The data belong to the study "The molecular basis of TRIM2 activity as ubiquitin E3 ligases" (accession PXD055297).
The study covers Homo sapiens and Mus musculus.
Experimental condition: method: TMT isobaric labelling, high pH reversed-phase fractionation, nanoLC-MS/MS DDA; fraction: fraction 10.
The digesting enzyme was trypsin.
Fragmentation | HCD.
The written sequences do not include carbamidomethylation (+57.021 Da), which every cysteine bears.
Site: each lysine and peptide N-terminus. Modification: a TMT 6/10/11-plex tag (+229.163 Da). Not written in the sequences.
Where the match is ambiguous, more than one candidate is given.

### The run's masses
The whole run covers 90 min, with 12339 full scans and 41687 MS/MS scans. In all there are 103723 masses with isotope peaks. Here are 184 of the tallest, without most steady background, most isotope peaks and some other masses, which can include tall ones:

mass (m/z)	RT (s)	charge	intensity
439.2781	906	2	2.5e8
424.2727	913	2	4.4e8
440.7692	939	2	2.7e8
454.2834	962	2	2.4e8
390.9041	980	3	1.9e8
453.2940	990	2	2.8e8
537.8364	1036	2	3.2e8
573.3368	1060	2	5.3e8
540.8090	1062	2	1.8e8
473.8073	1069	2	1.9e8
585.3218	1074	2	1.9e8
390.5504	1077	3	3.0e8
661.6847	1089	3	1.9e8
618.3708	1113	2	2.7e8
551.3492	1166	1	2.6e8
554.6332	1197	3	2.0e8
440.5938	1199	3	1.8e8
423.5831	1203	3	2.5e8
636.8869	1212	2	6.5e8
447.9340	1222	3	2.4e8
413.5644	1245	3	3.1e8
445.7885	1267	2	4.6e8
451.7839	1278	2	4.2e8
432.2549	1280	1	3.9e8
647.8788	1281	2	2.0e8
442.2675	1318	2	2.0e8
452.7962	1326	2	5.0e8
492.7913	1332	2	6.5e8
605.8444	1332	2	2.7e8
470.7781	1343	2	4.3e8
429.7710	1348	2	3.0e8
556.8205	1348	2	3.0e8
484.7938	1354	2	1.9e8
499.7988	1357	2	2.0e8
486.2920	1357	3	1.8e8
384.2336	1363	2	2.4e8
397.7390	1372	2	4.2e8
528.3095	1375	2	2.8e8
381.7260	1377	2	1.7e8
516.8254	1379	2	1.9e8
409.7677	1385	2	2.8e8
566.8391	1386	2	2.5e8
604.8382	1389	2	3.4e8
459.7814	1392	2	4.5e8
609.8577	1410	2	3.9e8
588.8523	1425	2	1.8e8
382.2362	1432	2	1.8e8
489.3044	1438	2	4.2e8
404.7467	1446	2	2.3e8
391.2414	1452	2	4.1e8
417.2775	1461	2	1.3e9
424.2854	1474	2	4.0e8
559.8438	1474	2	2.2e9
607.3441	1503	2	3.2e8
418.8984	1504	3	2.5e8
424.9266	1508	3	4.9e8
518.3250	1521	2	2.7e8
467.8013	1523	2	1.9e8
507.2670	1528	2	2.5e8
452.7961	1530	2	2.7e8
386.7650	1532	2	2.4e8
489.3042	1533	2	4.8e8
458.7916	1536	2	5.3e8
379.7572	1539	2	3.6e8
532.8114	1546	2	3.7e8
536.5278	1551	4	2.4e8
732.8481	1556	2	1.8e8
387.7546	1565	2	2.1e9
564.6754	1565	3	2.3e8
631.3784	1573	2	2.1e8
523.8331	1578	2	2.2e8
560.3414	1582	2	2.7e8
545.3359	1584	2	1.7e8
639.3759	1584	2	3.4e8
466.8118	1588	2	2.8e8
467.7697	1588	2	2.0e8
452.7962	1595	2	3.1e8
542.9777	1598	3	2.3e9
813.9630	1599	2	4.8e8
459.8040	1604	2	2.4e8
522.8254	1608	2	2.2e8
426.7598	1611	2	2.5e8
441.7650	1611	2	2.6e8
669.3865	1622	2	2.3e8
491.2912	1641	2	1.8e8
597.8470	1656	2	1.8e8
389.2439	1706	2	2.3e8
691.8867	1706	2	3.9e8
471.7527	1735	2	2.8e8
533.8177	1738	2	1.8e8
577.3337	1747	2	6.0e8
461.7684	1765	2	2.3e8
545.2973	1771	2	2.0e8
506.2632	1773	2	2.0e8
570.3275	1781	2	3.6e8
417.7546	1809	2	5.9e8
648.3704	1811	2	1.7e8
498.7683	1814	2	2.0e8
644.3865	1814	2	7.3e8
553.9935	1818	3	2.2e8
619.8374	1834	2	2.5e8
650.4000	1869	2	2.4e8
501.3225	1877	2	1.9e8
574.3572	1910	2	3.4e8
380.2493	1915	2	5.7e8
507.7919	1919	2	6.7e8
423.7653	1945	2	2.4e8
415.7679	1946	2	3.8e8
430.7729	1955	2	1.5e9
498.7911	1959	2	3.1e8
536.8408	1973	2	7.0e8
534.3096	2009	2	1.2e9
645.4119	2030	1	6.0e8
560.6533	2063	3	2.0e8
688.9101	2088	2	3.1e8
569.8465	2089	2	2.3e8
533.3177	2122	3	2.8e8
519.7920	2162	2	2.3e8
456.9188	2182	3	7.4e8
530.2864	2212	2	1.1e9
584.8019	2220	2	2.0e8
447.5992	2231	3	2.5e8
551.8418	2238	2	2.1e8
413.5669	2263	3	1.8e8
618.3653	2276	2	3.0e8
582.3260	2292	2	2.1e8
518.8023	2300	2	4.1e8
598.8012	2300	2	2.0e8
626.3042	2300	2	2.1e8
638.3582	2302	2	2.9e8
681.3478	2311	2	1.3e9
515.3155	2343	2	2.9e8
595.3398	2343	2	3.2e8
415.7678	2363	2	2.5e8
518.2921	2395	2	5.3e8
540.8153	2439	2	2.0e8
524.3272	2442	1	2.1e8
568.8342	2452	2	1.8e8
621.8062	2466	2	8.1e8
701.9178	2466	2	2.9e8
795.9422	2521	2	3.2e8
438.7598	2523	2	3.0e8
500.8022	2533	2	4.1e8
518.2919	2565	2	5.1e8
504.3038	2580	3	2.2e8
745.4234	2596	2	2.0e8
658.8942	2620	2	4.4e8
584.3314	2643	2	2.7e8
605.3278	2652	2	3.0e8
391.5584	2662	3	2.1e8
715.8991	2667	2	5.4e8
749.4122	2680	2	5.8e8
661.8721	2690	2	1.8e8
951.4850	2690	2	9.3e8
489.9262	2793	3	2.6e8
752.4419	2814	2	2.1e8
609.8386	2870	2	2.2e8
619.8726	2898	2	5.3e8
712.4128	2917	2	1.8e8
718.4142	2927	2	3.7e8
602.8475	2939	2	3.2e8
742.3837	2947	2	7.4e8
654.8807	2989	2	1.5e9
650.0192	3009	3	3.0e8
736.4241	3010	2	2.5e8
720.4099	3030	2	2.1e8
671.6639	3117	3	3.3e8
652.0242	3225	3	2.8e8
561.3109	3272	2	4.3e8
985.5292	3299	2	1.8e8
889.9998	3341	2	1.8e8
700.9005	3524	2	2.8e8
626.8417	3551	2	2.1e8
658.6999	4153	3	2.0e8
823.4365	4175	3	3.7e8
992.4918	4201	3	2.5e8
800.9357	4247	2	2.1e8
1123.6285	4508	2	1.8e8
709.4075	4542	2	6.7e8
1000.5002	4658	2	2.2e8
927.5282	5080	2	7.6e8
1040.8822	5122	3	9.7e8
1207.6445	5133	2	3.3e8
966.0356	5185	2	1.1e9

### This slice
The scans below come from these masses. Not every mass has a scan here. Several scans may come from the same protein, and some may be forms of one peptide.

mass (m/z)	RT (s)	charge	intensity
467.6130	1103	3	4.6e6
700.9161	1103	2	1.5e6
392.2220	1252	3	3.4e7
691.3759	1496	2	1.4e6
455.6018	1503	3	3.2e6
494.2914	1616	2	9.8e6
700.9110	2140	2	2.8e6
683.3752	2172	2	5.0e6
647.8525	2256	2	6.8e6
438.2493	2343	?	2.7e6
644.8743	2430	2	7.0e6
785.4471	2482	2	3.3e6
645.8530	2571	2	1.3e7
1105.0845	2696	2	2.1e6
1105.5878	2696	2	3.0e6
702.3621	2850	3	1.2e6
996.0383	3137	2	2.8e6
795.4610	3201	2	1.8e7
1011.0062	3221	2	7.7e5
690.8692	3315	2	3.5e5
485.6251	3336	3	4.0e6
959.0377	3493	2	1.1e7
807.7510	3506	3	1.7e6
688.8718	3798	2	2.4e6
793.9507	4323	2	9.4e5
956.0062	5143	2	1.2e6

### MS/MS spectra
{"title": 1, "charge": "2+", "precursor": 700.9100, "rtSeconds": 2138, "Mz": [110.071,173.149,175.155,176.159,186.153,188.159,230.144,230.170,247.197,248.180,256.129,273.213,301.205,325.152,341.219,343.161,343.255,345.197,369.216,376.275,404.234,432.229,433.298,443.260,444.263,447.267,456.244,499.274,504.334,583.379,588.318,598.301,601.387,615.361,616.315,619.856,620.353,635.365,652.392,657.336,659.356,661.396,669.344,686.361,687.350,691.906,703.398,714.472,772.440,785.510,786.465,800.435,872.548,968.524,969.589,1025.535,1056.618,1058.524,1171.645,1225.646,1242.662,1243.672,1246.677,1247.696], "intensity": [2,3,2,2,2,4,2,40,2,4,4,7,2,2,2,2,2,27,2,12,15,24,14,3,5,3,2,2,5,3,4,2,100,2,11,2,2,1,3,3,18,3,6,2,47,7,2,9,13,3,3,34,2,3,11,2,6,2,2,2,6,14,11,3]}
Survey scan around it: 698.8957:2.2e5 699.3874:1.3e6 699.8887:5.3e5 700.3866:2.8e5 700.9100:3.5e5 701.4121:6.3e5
Peptide: DSPSAIPAGK
Assignment confidence: almost certain
Alternative assignments: nothing close
Explained peaks: intact tag at 230.170; internal-PSA at 256.129; internal-SPSA at 343.161; b1+ at 345.197; internal-PSAI at 369.216; y1+ at 376.275; a2+ at 404.234; b2+ at 432.229; y2+ at 433.298; y3+ at 504.334; y4-H2O+ at 583.379; a4+ at 588.318; b4-H2O+ at 598.301; y4+ at 601.387; b4+ at 616.315; a5+ at 659.356; b5-H2O+ at 669.344; b5+ at 687.350; prec-H2O++ at 691.906; y5+ at 714.472; a6+ at 772.440; y6+ at 785.510; b6+ at 800.435; y7+ at 872.548; b8+ at 968.524; y8+ at 969.589; y9+ at 1056.618

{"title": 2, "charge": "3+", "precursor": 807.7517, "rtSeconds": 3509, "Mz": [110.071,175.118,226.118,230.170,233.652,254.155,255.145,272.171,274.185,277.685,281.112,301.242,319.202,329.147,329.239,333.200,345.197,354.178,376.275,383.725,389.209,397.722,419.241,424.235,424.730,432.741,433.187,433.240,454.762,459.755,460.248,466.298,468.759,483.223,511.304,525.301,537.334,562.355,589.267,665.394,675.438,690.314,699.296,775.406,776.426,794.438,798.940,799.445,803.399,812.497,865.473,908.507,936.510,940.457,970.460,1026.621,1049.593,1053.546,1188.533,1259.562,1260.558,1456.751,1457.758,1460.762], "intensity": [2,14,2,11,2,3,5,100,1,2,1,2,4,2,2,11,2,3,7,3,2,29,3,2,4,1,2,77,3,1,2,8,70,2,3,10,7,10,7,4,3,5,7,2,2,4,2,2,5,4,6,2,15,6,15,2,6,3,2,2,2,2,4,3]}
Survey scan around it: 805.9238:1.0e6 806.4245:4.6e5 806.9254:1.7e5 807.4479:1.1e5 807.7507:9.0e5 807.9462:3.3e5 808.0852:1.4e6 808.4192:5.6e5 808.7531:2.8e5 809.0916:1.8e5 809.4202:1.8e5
Peptide: VHAQEAAIIASMPGAQETDPR
Assignment confidence: almost certain
Alternative assignments: nothing close
Explained peaks: imm. H at 110.071; y1+ at 175.118; internal-PGA at 226.118; intact tag at 230.170; b2++ at 233.652; y2-NH3+ at 255.145; y2+ at 272.171; a1+ at 301.242; internal-AQE at 329.147; b1+ at 329.239; b4++ at 333.200; internal-PGAQ at 354.178; b5-NH3++ at 389.209; b5++ at 397.722; b6-H2O++ at 424.235; b6-NH3++ at 424.730; b6++ at 433.240; b7-H2O++ at 459.755; b7-NH3++ at 460.248; b2+ at 466.298; b7++ at 468.759; internal-PGAQE at 483.223; b8++ at 525.301; b3+ at 537.334; b4+ at 665.394; b5-H2O+ at 776.426; b5+ at 794.438; b6+ at 865.473; b7+ at 936.510; y9+ at 970.460; b8+ at 1049.593; y11+ at 1188.533; y12+ at 1259.562; y12+ 13C at 1260.558

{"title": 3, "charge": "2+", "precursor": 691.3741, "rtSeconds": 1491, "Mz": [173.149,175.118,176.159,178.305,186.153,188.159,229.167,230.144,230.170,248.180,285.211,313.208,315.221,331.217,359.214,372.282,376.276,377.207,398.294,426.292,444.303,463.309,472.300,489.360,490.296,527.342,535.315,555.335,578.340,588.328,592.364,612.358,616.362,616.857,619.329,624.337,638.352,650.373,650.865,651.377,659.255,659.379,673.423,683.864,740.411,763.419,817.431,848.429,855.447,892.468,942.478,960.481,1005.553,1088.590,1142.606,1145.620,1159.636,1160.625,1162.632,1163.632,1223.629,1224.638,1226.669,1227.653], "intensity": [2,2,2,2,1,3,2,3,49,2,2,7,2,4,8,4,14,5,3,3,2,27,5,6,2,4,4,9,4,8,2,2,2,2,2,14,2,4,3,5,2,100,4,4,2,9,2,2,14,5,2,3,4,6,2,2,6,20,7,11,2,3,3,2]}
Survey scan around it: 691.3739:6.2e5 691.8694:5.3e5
Peptide: M[Oxidation]LEGQDSK
Assignment confidence: almost certain
Alternative assignments: nothing close
Explained peaks: intact tag at 230.170; y1+ at 376.276; b1+ at 377.207; b2-CH4SO+ at 426.292; y2+ at 463.309; b2+ at 490.296; b3-CH4SO+ at 555.335; y3+ at 578.340; b4-CH4SO+ at 612.358; b3+ at 619.329; prec-CH4SO++ at 659.379; y5+ at 763.419; b6-CH4SO+ at 855.447; y6+ at 892.468; b7-CH4SO+ at 942.478; y7+ at 1005.553

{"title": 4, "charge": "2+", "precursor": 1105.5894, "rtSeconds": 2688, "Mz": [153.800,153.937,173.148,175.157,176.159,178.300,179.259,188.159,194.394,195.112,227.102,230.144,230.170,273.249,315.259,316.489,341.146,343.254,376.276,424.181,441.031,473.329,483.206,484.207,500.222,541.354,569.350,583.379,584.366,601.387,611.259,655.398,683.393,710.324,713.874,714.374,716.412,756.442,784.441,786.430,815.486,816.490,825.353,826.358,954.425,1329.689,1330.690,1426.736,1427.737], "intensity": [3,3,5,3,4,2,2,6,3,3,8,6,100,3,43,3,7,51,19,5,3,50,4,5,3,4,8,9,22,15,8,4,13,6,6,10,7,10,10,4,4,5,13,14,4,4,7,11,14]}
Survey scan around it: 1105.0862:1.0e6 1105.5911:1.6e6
Peptide: LPENTPPCQQVDQPK selected as M+1
Assignment confidence: highly likely
Alternative assignments: LPENTPPCQQ[Deamidated]VDQPK, less likely; LPENTPPCQ[Deamidated]QVDQPK, less likely
Explained peaks (first sequence): internal-PP at 195.112; internal-PE at 227.102; intact tag at 230.170; a1+ at 315.259; internal-PEN at 341.146; b1+ at 343.254; y1+ at 376.276; y2+ at 473.329; a3+ at 541.354; b3+ at 569.350; y3-H2O+ at 583.379; y3-NH3+ at 584.366; y3+ at 601.387; internal-PPCQQ at 611.259; a4+ at 655.398; b4+ at 683.393; y4+ at 716.412; a5+ at 756.442; b5+ at 784.441; y5+ at 815.486; y5+ 13C at 816.490

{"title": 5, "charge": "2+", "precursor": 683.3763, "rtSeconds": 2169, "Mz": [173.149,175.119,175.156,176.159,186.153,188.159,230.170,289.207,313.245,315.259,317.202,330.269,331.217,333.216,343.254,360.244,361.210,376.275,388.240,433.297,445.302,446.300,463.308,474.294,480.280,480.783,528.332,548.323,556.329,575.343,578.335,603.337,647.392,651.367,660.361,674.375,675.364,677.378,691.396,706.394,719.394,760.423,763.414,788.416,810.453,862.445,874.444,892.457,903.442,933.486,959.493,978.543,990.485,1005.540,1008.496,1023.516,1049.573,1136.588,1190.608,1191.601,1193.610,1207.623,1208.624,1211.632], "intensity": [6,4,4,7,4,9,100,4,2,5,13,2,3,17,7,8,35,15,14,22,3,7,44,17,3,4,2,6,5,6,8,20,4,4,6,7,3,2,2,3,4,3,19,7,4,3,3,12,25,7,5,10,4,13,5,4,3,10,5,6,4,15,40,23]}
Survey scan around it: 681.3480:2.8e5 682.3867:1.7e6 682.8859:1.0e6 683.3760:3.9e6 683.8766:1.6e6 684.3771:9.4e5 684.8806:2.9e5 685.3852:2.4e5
Against scan 3, the neutral mass is about 16.00 Da lighter. The peaks in common include that scan's y1+, y2+, y3+, y5+, y6+ and y7+. Shifted by that mass: scan 3's b1+ to 361.210, b2+ to 474.294, b3+ to 603.337.
Peptide: MLEGQDSK
Assignment confidence: almost certain
Alternative assignments: nothing close
Explained peaks: intact tag at 230.170; a1+ at 333.216; b1+ at 361.210; y1+ at 376.275; y2-H2O+ at 445.302; a2+ at 446.300; y2+ at 463.308; b2+ at 474.294; a3+ at 575.343; y3+ at 578.335; b3+ at 603.337; b4+ at 660.361; prec-H2O++ at 674.375; y4+ at 706.394; a5+ at 760.423; y5+ at 763.414; b5+ at 788.416; y6-H2O+ at 874.444; y6+ at 892.457; b6+ at 903.442; b7+ at 990.485; y7+ at 1005.540

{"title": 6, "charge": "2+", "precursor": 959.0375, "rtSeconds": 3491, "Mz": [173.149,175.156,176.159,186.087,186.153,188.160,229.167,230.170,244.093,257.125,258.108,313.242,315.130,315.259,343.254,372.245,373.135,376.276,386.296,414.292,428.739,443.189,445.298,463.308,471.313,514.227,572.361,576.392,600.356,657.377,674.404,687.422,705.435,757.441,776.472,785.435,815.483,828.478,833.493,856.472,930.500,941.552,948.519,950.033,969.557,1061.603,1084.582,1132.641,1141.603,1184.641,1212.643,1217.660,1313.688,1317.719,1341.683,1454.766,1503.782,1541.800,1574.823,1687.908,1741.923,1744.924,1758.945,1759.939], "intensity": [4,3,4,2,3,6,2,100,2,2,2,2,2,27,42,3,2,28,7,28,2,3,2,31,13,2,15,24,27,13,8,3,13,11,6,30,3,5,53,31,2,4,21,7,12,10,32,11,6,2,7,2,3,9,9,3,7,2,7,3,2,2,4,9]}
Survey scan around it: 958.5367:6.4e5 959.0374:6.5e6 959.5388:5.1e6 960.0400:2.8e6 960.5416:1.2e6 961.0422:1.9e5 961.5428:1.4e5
Peptide: LAGEGQAIDGAELSK
Assignment confidence: almost certain
Alternative assignments: nothing close
Explained peaks: internal-GQ at 186.087; intact tag at 230.170; internal-GEG at 244.093; internal-GQA at 257.125; internal-AGE at 258.108; internal-EGQ at 315.130; a1+ at 315.259; b1+ at 343.254; internal-DGAE at 373.135; y1+ at 376.276; a2+ at 386.296; b2+ at 414.292; y2-H2O+ at 445.298; y2+ at 463.308; b3+ at 471.313; a4+ at 572.361; y3+ at 576.392; b4+ at 600.356; b5+ at 657.377; y4-H2O+ at 687.422; y4+ at 705.435; a6+ at 757.441; y5+ at 776.472; b6+ at 785.435; y6-H2O+ at 815.483; a7+ at 828.478; y6+ at 833.493; b7+ at 856.472; y7+ at 948.519; prec-H2O++ at 950.033; b8+ at 969.557; y8+ at 1061.603; b9+ at 1084.582; y9+ at 1132.641; b10+ at 1141.603; a11+ at 1184.641; b11+ at 1212.643; a12+ at 1313.688; y11+ at 1317.719; b12+ at 1341.683; b13+ at 1454.766; y13+ at 1503.782; b14+ at 1541.800; y14+ at 1574.823

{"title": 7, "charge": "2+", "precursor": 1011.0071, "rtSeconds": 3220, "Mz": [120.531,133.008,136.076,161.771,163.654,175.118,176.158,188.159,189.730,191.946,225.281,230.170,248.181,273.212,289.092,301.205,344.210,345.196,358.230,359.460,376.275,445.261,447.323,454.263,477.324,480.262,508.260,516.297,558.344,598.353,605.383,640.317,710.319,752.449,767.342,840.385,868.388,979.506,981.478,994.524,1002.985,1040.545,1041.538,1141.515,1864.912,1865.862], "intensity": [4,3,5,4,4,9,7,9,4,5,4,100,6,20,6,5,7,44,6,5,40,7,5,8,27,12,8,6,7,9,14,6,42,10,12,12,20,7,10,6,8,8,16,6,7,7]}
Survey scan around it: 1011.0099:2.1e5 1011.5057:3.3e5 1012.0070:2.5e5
Peptide: DYSDGTICQFQTK
Assignment confidence: almost certain
Alternative assignments: nothing close
Explained peaks: imm. Y at 136.076; intact tag at 230.170; b1+ at 345.196; y1+ at 376.275; y2+ at 477.324; a2+ at 480.262; b2+ at 508.260; y3+ at 605.383; b4+ at 710.319; y4+ at 752.449; b5+ at 767.342; b6+ at 868.388; b7+ at 981.478; y6+ at 1040.545; b8+ at 1141.515

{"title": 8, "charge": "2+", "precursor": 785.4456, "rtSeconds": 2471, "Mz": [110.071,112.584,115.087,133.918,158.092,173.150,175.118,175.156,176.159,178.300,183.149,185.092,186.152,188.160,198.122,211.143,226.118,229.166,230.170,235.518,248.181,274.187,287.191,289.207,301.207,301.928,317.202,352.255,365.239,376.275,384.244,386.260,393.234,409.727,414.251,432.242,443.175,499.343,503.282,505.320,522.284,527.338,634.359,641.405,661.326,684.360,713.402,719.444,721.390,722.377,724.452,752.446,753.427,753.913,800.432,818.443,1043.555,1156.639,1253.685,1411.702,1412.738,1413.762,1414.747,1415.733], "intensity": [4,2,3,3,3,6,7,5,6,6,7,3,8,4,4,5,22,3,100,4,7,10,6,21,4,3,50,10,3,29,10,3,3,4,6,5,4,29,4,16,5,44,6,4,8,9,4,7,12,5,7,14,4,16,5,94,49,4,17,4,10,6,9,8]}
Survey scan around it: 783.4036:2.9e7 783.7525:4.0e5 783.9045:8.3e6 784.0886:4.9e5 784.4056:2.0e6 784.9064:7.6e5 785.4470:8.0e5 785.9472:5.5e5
Peptide: SPLPQPSEEK
Assignment confidence: almost certain
Alternative assignments: nothing close
Explained peaks: internal-PL-CO at 183.149; internal-PS at 185.092; internal-PQ-CO at 198.122; internal-PL at 211.143; internal-PQ at 226.118; intact tag at 230.170; a1+ at 289.207; b1+ at 317.202; y1+ at 376.275; a2+ at 386.260; y5++ at 409.727; b2+ at 414.251; internal-PSEE at 443.175; a3+ at 499.343; y2+ at 505.320; y7++ at 522.284; b3+ at 527.338; y3+ at 634.359; y4+ at 721.390; a5+ at 724.452; b5+ at 752.446; y5-H2O+ at 800.432; y5+ at 818.443; y7+ at 1043.555; y8+ at 1156.639; y9+ at 1253.685

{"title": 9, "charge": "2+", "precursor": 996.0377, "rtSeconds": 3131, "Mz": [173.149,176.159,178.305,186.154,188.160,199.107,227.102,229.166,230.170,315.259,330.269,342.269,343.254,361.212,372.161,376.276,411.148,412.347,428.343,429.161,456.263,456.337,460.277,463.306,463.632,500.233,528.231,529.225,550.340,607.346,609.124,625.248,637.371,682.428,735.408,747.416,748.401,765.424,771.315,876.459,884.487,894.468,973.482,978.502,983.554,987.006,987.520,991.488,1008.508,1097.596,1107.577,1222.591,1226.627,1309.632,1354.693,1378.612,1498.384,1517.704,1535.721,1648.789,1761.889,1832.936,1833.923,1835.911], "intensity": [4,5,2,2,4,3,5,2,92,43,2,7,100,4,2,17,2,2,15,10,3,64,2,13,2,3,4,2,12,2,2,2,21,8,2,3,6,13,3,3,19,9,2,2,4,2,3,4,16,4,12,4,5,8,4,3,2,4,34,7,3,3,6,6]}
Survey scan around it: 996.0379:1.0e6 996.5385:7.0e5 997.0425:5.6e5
Peptide: LLPESDVNEQSSSK
Assignment confidence: almost certain
Alternative assignments: nothing close
Explained peaks: internal-PE-CO at 199.107; internal-PE at 227.102; intact tag at 230.170; a1+ at 315.259; b1+ at 343.254; y1+ at 376.276; a2+ at 428.343; internal-PESD at 429.161; b2+ at 456.337; y2+ at 463.306; y3+ at 550.340; y4+ at 637.371; b4+ at 682.428; y5-H2O+ at 747.416; y5-NH3+ at 748.401; y5+ at 765.424; y6-H2O+ at 876.459; b6+ at 884.487; y6+ at 894.468; b7+ at 983.554; prec-NH3++ at 987.520; y7-NH3+ at 991.488; y7+ at 1008.508; b8+ at 1097.596; y8+ at 1107.577; y9+ at 1222.591; b9+ at 1226.627; y10+ at 1309.632; b10+ at 1354.693; y12-H2O+ at 1517.704; y12+ at 1535.721; y13+ at 1648.789

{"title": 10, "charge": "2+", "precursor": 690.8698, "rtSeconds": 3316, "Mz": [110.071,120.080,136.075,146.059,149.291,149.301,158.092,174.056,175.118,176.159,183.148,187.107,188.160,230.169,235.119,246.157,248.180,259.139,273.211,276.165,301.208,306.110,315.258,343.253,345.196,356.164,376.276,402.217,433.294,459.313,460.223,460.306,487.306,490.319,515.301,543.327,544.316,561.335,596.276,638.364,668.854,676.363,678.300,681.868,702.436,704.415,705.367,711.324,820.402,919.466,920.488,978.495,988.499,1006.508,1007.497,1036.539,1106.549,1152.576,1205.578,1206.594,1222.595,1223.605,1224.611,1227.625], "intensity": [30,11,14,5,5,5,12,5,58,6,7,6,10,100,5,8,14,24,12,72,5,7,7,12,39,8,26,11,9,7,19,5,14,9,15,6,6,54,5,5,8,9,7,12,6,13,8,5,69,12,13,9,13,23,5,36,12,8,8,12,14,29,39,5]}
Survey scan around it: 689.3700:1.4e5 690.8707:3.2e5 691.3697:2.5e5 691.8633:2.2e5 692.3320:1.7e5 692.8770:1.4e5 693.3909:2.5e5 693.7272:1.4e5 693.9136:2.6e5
Peptide: DGIW[Trp->Kynurenin]DVSVTR
Assignment confidence: highly likely
Alternative assignments: nothing close
Explained peaks: y1-NH3+ at 158.092; y1+ at 175.118; internal-VS at 187.107; intact tag at 230.169; y2-NH3+ at 259.139; y2+ at 276.165; internal-W[Trp->Kynurenin]D at 306.110; b1+ at 345.196; b2+ at 402.217; a3+ at 487.306; b3+ at 515.301; y5-H2O+ at 543.327; y5+ at 561.335; y6+ at 676.363; prec-H2O++ at 681.868; b4+ at 705.367; b5+ at 820.402; b6+ at 919.466; b7-H2O+ at 988.499; b7+ at 1006.508; y9+ at 1036.539

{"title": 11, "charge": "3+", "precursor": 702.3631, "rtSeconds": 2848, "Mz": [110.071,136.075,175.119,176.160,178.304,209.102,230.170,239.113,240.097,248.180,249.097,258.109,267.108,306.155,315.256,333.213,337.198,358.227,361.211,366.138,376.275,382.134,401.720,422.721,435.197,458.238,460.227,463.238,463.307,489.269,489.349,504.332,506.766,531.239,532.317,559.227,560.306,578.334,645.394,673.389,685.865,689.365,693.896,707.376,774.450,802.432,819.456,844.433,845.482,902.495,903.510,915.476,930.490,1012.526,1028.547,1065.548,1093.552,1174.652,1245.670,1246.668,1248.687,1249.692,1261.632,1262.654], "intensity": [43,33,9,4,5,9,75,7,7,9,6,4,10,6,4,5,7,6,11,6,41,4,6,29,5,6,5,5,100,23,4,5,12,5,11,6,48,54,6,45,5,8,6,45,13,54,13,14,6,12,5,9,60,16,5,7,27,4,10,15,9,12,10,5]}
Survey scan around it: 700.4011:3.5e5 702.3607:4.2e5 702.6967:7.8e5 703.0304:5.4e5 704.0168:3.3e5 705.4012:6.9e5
Peptide: MQALEQYPAHEN[Deamidated]SK
Assignment confidence: almost certain
Alternative assignments: nothing close
Explained peaks: imm. H at 110.071; imm. Y at 136.075; internal-AH at 209.102; intact tag at 230.170; internal-HE-CO at 239.113; internal-EQ-H2O at 240.097; internal-HE-H2O at 249.097; internal-EQ at 258.109; internal-HE at 267.108; internal-PAH at 306.155; a1+ at 333.213; b1+ at 361.211; y1+ at 376.275; internal-HEN[Deamidated] at 382.134; y5++ at 422.721; internal-PAHE at 435.197; y6++ at 458.238; y2+ at 463.307; b2+ at 489.269; y7++ at 506.766; b3+ at 560.306; y3+ at 578.334; a4+ at 645.394; b4+ at 673.389; y4-H2O+ at 689.365; y4+ at 707.376; b5+ at 802.432; y5+ at 844.433; a6+ at 902.495; y6+ at 915.476; b6+ at 930.490; y7+ at 1012.526; b7+ at 1093.552; b9+ at 1261.632

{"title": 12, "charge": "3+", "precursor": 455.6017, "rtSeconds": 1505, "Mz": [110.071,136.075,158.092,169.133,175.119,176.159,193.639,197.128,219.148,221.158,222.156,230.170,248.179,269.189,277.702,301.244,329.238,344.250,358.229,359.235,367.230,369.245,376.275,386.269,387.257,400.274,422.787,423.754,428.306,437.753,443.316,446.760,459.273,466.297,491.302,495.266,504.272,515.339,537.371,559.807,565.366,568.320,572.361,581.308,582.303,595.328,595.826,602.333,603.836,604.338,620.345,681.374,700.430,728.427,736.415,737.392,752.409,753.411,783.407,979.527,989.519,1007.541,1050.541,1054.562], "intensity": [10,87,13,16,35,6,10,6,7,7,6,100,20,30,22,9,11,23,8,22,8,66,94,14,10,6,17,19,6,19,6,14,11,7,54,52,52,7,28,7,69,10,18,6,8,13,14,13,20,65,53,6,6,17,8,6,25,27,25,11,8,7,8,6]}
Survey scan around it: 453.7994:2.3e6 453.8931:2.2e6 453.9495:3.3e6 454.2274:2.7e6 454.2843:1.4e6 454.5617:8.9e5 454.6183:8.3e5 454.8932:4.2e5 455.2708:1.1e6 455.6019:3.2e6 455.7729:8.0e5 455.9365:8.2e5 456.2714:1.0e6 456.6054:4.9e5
Peptide: RPVYEDK
Assignment confidence: almost certain
Alternative assignments: nothing close
Explained peaks: imm. Y at 136.075; b1++ at 193.639; intact tag at 230.170; y1+ at 376.275; b1+ at 386.269; b5++ at 437.753; b2-NH3+ at 466.297; y2+ at 491.302; b6++ at 495.266; b3-NH3+ at 565.366; y3-H2O+ at 602.333; y3+ at 620.345; b4-NH3+ at 728.427; y4+ at 783.407; y6+ at 979.527; b6+ at 989.519

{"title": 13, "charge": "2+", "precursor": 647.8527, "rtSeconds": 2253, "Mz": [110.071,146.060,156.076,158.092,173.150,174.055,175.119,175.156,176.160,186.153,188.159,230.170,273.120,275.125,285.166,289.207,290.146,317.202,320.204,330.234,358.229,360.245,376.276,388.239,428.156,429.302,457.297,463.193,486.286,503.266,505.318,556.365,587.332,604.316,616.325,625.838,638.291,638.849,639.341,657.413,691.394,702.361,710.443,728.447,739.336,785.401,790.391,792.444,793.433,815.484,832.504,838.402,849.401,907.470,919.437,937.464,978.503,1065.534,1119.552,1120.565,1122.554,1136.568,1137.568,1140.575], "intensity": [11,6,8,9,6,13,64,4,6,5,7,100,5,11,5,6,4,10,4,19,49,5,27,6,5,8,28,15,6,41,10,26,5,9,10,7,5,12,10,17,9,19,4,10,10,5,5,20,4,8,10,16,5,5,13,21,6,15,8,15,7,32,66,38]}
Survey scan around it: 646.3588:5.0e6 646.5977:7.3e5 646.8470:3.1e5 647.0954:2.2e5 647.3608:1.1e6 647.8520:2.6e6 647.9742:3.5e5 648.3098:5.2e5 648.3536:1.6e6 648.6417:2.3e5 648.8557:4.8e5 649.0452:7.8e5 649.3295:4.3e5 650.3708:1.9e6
Peptide: QVVTASW[Trp->Kynurenin]DR
Assignment confidence: highly likely
Alternative assignments: nothing close
Explained peaks: y1-NH3+ at 158.092; y1+ at 175.119; intact tag at 230.170; y2-NH3+ at 273.120; y4-H2O++ at 275.125; y2+ at 290.146; a1+ at 330.234; b1+ at 358.229; a2+ at 429.302; b2+ at 457.297; y3-NH3+ at 463.193; b3+ at 556.365; y5+ at 638.291; prec-H2O++ at 638.849; prec-NH3++ at 639.341; b4+ at 657.413; b5-H2O+ at 710.443; b5+ at 728.447; y6+ at 739.336; b6+ at 815.484; y7+ at 838.402; y8+ at 937.464

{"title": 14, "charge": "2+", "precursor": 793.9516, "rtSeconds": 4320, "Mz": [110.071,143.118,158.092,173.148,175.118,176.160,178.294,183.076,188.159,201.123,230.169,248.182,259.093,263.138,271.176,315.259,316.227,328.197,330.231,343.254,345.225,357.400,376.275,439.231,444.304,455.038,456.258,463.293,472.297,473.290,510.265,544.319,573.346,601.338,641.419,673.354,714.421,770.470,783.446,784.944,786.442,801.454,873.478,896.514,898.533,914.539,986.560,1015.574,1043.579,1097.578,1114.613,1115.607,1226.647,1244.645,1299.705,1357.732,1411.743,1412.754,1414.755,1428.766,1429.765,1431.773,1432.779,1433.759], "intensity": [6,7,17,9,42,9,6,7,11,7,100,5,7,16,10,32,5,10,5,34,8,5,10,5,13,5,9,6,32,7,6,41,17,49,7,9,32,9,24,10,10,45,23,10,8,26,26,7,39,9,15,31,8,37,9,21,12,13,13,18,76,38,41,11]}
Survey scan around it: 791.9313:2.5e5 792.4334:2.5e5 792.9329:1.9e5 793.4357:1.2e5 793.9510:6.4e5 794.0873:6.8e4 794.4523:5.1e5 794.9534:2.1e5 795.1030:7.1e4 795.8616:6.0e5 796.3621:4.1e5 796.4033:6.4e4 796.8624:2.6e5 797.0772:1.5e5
Peptide: LEELSLEAQGIR
Assignment confidence: almost certain
Alternative assignments: nothing close
Explained peaks: y1-NH3+ at 158.092; y1+ at 175.118; internal-LS at 201.123; intact tag at 230.169; internal-EE at 259.093; y2-NH3+ at 271.176; a1+ at 315.259; y3-NH3+ at 328.197; b1+ at 343.254; y3+ at 345.225; a2+ at 444.304; y4-NH3+ at 456.258; b2+ at 472.297; y5+ at 544.319; a3+ at 573.346; b3+ at 601.338; y6+ at 673.354; b4+ at 714.421; b5-H2O+ at 783.446; prec-H2O++ at 784.944; y7+ at 786.442; b5+ at 801.454; y8+ at 873.478; b6+ at 914.539; y9+ at 986.560; b7+ at 1043.579; b8+ at 1114.613; y10+ at 1115.607; y11-H2O+ at 1226.647; y11+ at 1244.645; b10+ at 1299.705

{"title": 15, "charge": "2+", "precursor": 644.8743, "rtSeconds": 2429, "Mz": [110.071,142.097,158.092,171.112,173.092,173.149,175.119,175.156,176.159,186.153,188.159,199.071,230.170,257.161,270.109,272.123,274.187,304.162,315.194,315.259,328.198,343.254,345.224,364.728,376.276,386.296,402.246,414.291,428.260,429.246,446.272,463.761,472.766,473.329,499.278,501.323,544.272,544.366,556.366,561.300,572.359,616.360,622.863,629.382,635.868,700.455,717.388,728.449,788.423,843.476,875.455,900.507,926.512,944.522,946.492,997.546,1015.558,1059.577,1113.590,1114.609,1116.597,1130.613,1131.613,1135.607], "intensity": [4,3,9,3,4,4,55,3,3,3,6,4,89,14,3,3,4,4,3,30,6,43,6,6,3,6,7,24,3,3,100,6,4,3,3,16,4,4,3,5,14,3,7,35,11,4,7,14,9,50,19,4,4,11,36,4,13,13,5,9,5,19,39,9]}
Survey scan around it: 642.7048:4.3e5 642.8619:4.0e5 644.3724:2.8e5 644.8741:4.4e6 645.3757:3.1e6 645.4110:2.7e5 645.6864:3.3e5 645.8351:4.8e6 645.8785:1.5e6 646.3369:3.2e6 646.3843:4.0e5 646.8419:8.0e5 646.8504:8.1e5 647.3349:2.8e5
Peptide: LASAGVDTAVR
Assignment confidence: almost certain
Alternative assignments: nothing close
Explained peaks: y1-NH3+ at 158.092; internal-AV at 171.112; internal-TA at 173.092; y1+ at 175.119; intact tag at 230.170; y2-NH3+ at 257.161; internal-GVD at 272.123; y2+ at 274.187; a1+ at 315.259; y3-NH3+ at 328.198; b1+ at 343.254; y3+ at 345.224; a2+ at 386.296; b2+ at 414.291; y4-H2O+ at 428.260; y4-NH3+ at 429.246; y4+ at 446.272; a3+ at 473.329; b3+ at 501.323; y5-NH3+ at 544.272; a4+ at 544.366; y5+ at 561.300; b4+ at 572.359; b5+ at 629.382; prec-H2O++ at 635.868; a6+ at 700.455; y7+ at 717.388; b6+ at 728.449; y8+ at 788.423; b7+ at 843.476; y9+ at 875.455; b8-H2O+ at 926.512; b8+ at 944.522; y10+ at 946.492; b9-H2O+ at 997.546; b9+ at 1015.558

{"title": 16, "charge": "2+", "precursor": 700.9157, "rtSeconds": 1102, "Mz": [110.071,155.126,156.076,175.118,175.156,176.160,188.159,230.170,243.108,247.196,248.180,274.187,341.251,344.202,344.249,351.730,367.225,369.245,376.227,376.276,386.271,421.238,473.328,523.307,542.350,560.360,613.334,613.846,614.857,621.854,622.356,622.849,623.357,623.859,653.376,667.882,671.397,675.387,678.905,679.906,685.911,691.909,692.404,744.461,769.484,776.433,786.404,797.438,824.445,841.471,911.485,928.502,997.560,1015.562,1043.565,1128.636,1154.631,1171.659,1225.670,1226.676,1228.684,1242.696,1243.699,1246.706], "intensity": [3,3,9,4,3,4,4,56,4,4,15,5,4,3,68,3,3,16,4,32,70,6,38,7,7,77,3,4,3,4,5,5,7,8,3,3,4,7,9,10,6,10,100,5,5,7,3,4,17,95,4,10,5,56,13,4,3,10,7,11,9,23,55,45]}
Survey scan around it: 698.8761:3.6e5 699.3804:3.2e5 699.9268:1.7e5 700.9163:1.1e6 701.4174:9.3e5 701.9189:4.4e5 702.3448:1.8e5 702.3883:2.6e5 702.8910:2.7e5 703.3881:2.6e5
Peptide: RPAATDSPK
Assignment confidence: almost certain
Alternative assignments: nothing close
Explained peaks: intact tag at 230.170; y1+ at 376.276; b1+ at 386.271; b6++ at 421.238; y2+ at 473.328; y3-H2O+ at 542.350; y3+ at 560.360; y4+ at 675.387; prec-H2O++ at 691.909; prec-NH3++ at 692.404; y5+ at 776.433; b6-NH3+ at 824.445; b6+ at 841.471; b7-NH3+ at 911.485; b7+ at 928.502; y8+ at 1015.562

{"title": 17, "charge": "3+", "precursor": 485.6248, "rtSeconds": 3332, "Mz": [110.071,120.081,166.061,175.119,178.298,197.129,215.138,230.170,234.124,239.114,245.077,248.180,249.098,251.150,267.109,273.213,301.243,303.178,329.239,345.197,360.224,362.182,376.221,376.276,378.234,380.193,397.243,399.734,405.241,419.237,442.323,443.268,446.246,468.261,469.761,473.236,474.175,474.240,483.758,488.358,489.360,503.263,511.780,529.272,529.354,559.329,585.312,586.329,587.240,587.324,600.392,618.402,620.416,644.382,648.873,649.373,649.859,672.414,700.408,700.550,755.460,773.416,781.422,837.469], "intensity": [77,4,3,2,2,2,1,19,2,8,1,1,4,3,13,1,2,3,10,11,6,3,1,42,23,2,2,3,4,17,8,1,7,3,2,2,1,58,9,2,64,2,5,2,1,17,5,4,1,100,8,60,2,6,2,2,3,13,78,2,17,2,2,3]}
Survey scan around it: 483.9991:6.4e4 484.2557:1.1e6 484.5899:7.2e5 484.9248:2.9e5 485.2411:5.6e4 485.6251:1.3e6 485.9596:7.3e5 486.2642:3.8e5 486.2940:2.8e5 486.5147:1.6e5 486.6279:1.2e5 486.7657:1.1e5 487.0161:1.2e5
Peptide: DELIHELK
Assignment confidence: almost certain
Alternative assignments: nothing close
Explained peaks: imm. H at 110.071; intact tag at 230.170; internal-HE-CO at 239.114; internal-HE-H2O at 249.098; internal-IH at 251.150; internal-HE at 267.109; b1+ at 345.197; internal-IHE-H2O at 362.182; y1+ at 376.276; y4++ at 378.234; internal-IHE at 380.193; b5++ at 419.237; a2+ at 446.246; b2+ at 474.240; b6++ at 483.758; y2+ at 489.360; a3+ at 559.329; b3+ at 587.324; y3-H2O+ at 600.392; y3+ at 618.402; a4+ at 672.414; b4+ at 700.408; y4+ at 755.460; b5+ at 837.469

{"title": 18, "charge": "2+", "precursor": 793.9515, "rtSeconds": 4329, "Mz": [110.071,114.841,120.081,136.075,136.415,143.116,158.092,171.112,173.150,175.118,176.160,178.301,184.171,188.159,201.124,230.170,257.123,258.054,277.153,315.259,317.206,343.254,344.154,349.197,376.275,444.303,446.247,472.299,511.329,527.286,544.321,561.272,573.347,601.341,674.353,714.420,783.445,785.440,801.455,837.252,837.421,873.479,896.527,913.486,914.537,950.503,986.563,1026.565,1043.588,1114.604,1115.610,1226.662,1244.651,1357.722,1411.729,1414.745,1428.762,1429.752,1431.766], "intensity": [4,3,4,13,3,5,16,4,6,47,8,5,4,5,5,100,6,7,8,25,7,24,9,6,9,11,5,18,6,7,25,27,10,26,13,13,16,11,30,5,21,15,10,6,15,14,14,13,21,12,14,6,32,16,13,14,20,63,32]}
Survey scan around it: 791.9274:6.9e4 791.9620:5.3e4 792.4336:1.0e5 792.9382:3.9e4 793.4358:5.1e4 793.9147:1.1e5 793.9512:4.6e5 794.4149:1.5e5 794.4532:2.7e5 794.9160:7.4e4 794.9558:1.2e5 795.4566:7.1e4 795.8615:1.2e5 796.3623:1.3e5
The same precursor as scan 14 and at about the same time. Recurring here: scan 14's b7+, b8+, y1+, y5+, y8+, y9+, y10+ and y11+.
Peptide: LEELSLEAQGIR
Assignment confidence: almost certain
Alternative assignments: nothing close
Explained peaks: internal-GI-CO at 143.116; y1-NH3+ at 158.092; internal-GI at 171.112; y1+ at 175.118; internal-LS at 201.124; intact tag at 230.170; internal-AQG at 257.123; a1+ at 315.259; b1+ at 343.254; a2+ at 444.303; b2+ at 472.299; y5-NH3+ at 527.286; y5+ at 544.321; a3+ at 573.347; b3+ at 601.341; b4+ at 714.420; b5-H2O+ at 783.445; prec-NH3++ at 785.440; b5+ at 801.455; y8+ at 873.479; b6-H2O+ at 896.527; b6+ at 914.537; y9+ at 986.563; b7+ at 1043.588; b8+ at 1114.604; y10+ at 1115.610; y11+ at 1244.651

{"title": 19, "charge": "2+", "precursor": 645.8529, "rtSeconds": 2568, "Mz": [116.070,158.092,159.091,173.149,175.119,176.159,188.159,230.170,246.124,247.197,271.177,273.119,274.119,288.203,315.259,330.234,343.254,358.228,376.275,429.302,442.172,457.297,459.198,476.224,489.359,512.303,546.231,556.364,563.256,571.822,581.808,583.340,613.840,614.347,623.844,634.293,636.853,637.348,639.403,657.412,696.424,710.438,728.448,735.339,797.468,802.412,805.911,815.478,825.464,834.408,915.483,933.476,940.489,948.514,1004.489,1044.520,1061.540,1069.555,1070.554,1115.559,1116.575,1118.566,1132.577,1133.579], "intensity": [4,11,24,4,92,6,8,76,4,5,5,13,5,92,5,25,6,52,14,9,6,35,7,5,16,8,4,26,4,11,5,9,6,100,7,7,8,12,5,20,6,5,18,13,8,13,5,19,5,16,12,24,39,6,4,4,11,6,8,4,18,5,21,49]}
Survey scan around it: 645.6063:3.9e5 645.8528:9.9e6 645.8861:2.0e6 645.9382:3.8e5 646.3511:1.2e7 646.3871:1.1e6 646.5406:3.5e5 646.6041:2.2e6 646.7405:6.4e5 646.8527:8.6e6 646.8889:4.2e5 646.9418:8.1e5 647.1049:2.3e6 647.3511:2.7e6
Compared with scan 13, this peptide measures about 4.00 Da lighter. Shared peaks include scan 13's b1+, b2+, b3+, b4+, b5+, b6+ and y1+. Shifted by that mass: that scan's y5+ to 634.293, y6+ to 735.339, y7+ to 834.408, y8+ to 933.476.
Peptide: QVVTASWDR
Assignment confidence: almost certain
Alternative assignments: nothing close
Explained peaks: y1-NH3+ at 158.092; imm. W at 159.091; y1+ at 175.119; intact tag at 230.170; internal-SW-CO at 246.124; y2-NH3+ at 273.119; internal-SW at 274.119; a1+ at 330.234; b1+ at 358.228; a2+ at 429.302; b2+ at 457.297; y3-NH3+ at 459.198; y3+ at 476.224; y4-NH3+ at 546.231; b3+ at 556.364; y4+ at 563.256; y5+ at 634.293; prec-H2O++ at 636.853; b4-H2O+ at 639.403; b4+ at 657.412; b5-H2O+ at 710.438; b5+ at 728.448; y6+ at 735.339; b6-H2O+ at 797.468; b6+ at 815.478; y7+ at 834.408; y8+ at 933.476

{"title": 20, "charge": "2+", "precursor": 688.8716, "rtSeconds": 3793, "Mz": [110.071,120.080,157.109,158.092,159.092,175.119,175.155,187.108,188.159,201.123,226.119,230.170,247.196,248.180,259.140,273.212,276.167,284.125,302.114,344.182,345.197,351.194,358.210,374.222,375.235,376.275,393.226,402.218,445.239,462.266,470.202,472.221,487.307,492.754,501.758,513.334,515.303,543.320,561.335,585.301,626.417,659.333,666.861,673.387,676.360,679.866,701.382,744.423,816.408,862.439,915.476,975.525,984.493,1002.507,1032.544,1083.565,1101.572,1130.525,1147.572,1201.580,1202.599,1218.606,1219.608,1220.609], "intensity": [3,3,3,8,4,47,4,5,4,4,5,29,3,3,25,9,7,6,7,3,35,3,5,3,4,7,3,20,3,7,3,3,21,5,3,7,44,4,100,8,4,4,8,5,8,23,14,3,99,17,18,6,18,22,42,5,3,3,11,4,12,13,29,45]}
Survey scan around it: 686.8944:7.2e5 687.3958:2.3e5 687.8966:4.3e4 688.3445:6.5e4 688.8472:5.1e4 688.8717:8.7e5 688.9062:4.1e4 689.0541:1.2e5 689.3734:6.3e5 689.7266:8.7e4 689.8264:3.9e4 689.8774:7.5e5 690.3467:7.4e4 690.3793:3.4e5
Against scan 10, this peptide measures about 4.00 Da lighter. Shared peaks include scan 10's b1+, b2+, b3+, y1+, y2+, y5+ and y6+. Moved by the same mass: scan 10's b4+ to 701.382, b5+ to 816.408, b6+ to 915.476, b7+ to 1002.507, y9+ to 1032.544.
Peptide: DGIWDVSVTR
Assignment confidence: almost certain
Alternative assignments: nothing close
Explained peaks: y1-H2O+ at 157.109; y1-NH3+ at 158.092; imm. W at 159.092; y1+ at 175.119; internal-VS at 187.108; internal-VT at 201.123; intact tag at 230.170; y2-NH3+ at 259.140; y2+ at 276.167; internal-WD at 302.114; b1+ at 345.197; y3-NH3+ at 358.210; a2+ at 374.222; y3+ at 375.235; b2+ at 402.218; y4-NH3+ at 445.239; y4+ at 462.266; internal-GIWD at 472.221; a3+ at 487.307; b3+ at 515.303; y5-H2O+ at 543.320; y5+ at 561.335; y6-NH3+ at 659.333; a4+ at 673.387; y6+ at 676.360; prec-H2O++ at 679.866; b4+ at 701.382; b5+ at 816.408; y7+ at 862.439; b6+ at 915.476; y8+ at 975.525; b7-H2O+ at 984.493; b7+ at 1002.507; y9+ at 1032.544; b8-H2O+ at 1083.565; b8+ at 1101.572

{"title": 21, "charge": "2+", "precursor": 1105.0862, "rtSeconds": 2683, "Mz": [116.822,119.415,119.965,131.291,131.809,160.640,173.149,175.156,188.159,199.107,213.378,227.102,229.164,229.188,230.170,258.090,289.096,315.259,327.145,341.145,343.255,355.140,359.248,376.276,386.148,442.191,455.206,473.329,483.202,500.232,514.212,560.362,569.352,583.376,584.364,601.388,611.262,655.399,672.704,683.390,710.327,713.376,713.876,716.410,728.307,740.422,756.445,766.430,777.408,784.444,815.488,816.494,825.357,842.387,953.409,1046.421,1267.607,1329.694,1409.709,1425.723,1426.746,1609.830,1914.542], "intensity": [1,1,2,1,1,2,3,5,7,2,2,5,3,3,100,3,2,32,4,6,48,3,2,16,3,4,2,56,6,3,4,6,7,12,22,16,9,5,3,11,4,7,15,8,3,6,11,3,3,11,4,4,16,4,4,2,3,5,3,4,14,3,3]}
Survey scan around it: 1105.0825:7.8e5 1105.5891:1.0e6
Peptide: LPENTPPCQQVDQPK
Assignment confidence: almost certain
Alternative assignments: nothing close
Explained peaks: internal-TP at 199.107; internal-PE at 227.102; intact tag at 230.170; internal-PC at 258.090; internal-CQ at 289.096; a1+ at 315.259; internal-PEN at 341.145; b1+ at 343.255; y1-NH3+ at 359.248; y1+ at 376.276; internal-PCQ at 386.148; internal-PENT at 442.191; y2+ at 473.329; internal-PPCQ at 483.202; internal-PCQQ at 514.212; b3+ at 569.352; y3-H2O+ at 583.376; y3-NH3+ at 584.364; y3+ at 601.388; internal-PPCQQ at 611.262; a4+ at 655.399; b4+ at 683.390; internal-PPCQQV at 710.327; y10++ at 713.376; y4+ at 716.410; internal-PCQQVD at 728.307; a5+ at 756.445; b5-H2O+ at 766.430; b5+ at 784.444; y5+ at 815.488; y10+ at 1425.723

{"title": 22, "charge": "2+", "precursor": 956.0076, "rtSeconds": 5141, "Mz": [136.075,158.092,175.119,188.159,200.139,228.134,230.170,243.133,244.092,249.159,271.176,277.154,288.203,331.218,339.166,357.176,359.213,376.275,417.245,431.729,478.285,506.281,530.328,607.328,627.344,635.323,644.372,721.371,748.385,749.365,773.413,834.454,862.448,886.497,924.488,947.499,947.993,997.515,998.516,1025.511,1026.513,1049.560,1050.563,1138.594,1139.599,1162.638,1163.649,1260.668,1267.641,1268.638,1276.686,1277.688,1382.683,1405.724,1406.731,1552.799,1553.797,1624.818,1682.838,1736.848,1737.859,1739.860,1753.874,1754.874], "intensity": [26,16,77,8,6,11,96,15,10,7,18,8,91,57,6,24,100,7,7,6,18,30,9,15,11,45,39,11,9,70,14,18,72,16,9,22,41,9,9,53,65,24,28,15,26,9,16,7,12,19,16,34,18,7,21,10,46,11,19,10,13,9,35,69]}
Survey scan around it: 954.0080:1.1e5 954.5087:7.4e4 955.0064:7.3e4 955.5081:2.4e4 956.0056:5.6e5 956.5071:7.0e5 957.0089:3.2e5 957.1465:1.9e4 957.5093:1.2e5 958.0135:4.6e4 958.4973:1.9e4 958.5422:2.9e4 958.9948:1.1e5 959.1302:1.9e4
Peptide: EFENLYIENLELR
Assignment confidence: almost certain
Alternative assignments: nothing close
Explained peaks: imm. Y at 136.075; y1-NH3+ at 158.092; y1+ at 175.119; internal-NL-CO at 200.139; internal-NL at 228.134; intact tag at 230.170; internal-IE at 243.133; internal-EN at 244.092; internal-LY-CO at 249.159; y2-NH3+ at 271.176; internal-LY at 277.154; y2+ at 288.203; a1+ at 331.218; internal-ENL-H2O at 339.166; internal-ENL at 357.176; b1+ at 359.213; y3+ at 417.245; a2+ at 478.285; b2+ at 506.281; y4+ at 530.328; a3+ at 607.328; y5-NH3+ at 627.344; b3+ at 635.323; y5+ at 644.372; a4+ at 721.371; b4+ at 749.365; y6+ at 773.413; a5+ at 834.454; b5+ at 862.448; y7+ at 886.497; prec-NH3++ at 947.499; prec-NH3++ 13C at 947.993; a6+ at 997.515; a6+ 13C at 998.516; b6+ at 1025.511; b6+ 13C at 1026.513; y8+ at 1049.560; y8+ 13C at 1050.563; b7+ at 1138.594; y9+ at 1162.638; b8+ at 1267.641; y10+ at 1276.686; y11+ at 1405.724; y12+ at 1552.799

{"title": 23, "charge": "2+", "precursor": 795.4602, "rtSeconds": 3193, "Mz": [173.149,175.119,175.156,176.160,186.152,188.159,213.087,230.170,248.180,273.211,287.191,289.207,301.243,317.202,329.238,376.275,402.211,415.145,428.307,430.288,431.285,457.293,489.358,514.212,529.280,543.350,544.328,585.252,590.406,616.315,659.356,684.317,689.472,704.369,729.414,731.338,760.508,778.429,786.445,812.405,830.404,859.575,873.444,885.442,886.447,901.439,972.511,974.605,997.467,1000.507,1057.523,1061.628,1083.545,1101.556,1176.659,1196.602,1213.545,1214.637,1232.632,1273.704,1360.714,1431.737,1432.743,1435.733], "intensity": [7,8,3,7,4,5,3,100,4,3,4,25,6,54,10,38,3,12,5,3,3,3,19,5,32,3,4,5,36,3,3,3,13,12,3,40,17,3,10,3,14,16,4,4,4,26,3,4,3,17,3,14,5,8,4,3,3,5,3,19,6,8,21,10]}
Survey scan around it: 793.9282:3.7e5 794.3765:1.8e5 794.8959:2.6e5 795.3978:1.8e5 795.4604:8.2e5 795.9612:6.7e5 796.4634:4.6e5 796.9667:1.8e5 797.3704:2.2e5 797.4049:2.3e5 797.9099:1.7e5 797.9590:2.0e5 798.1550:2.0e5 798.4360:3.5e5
Peptide: SPDSDVAVTLK
Assignment confidence: almost certain
Alternative assignments: nothing close
Explained peaks: internal-PD at 213.087; intact tag at 230.170; a1+ at 289.207; b1+ at 317.202; y1+ at 376.275; internal-PDSD at 415.145; y6++ at 430.288; y2+ at 489.358; internal-PDSDV at 514.212; b3+ at 529.280; internal-PDSDVA at 585.252; y3+ at 590.406; b4+ at 616.315; y4+ at 689.472; b5+ at 731.338; y5+ at 760.508; prec-H2O++ at 786.445; b6-H2O+ at 812.405; b6+ at 830.404; y6+ at 859.575; a7+ at 873.444; b7+ at 901.439; a8+ at 972.511; y7+ at 974.605; b8+ at 1000.507; y8+ at 1061.628; b9-H2O+ at 1083.545; b9+ at 1101.556; y9+ at 1176.659; b10+ at 1214.637; y10+ at 1273.704

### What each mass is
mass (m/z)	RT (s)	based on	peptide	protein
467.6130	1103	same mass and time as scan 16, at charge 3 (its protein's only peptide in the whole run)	RPAATDSPK	Mllt1 (rests on one peptide)
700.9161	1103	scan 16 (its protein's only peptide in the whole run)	RPAATDSPK	Mllt1 (rests on one peptide)
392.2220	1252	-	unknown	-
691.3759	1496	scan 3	M[Oxidation]LEGQDSK	Wdr37
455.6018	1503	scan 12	RPVYEDK	Eif5b
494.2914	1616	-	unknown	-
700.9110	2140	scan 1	DSPSAIPAGK	Chaf1b
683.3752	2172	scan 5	MLEGQDSK	Wdr37
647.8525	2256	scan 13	QVVTASW[Trp->Kynurenin]DR	Wdr37
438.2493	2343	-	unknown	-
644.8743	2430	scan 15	LASAGVDTAVR	Chaf1b
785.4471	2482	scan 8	SPLPQPSEEK	Chaf1b
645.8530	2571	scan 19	QVVTASWDR	Wdr37
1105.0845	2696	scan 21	LPENTPPCQQVDQPK	Rnmt
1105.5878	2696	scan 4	LPENTPPCQQVDQPK selected as M+1	Rnmt
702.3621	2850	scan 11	MQALEQYPAHEN[Deamidated]SK	Rnmt
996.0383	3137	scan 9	LLPESDVNEQSSSK	Pop1
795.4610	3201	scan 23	SPDSDVAVTLK	Eif5b
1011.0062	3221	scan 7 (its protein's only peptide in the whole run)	DYSDGTICQFQTK	GOLGA7B (rests on one peptide)
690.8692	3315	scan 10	DGIW[Trp->Kynurenin]DVSVTR	Wdr37
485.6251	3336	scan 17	DELIHELK	Eif5b
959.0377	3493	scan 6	LAGEGQAIDGAELSK	Wdr37
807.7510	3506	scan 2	VHAQEAAIIASMPGAQETDPR	Pop1
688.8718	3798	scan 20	DGIWDVSVTR	Wdr37
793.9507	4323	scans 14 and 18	LEELSLEAQGIR	Eif5b
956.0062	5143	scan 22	EFENLYIENLELR	Wdr37

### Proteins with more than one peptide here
- Scans 1, 8 and 15: 3 peptides of Chromatin assembly factor 1 subunit B (Chaf1b, Q9D0N7). These scans cover residues 32-42 and 455-474 of its 572 residues.
- Scans 2 and 9: 2 peptides of Processing of 1, ribonuclease P/MRP family, (S. cerevisiae) (Pop1, Q8K205). These scans cover residues 65-78 and 749-769 of its 1045 residues.
- Scans 3, 5, 6, 10, 13, 19, 20 and 22: 5 peptides of WD repeat-containing protein 37 (Wdr37, Q8CBE3). These scans cover residues 42-49, 68-80, 90-104, 157-166 and 297-305 of its 496 residues.
- Scans 4, 11 and 21: 2 peptides of mRNA cap guanine-N(7) methyltransferase (Rnmt, Q9D0L8). These scans cover residues 30-44 and 404-417 of its 465 residues.
- Scans 12, 14, 17, 18 and 23: 4 peptides of Eukaryotic translation initiation factor 5B (Eif5b, Q05D44). These scans cover residues 62-73, 442-448, 763-773 and 957-964 of its 1216 residues.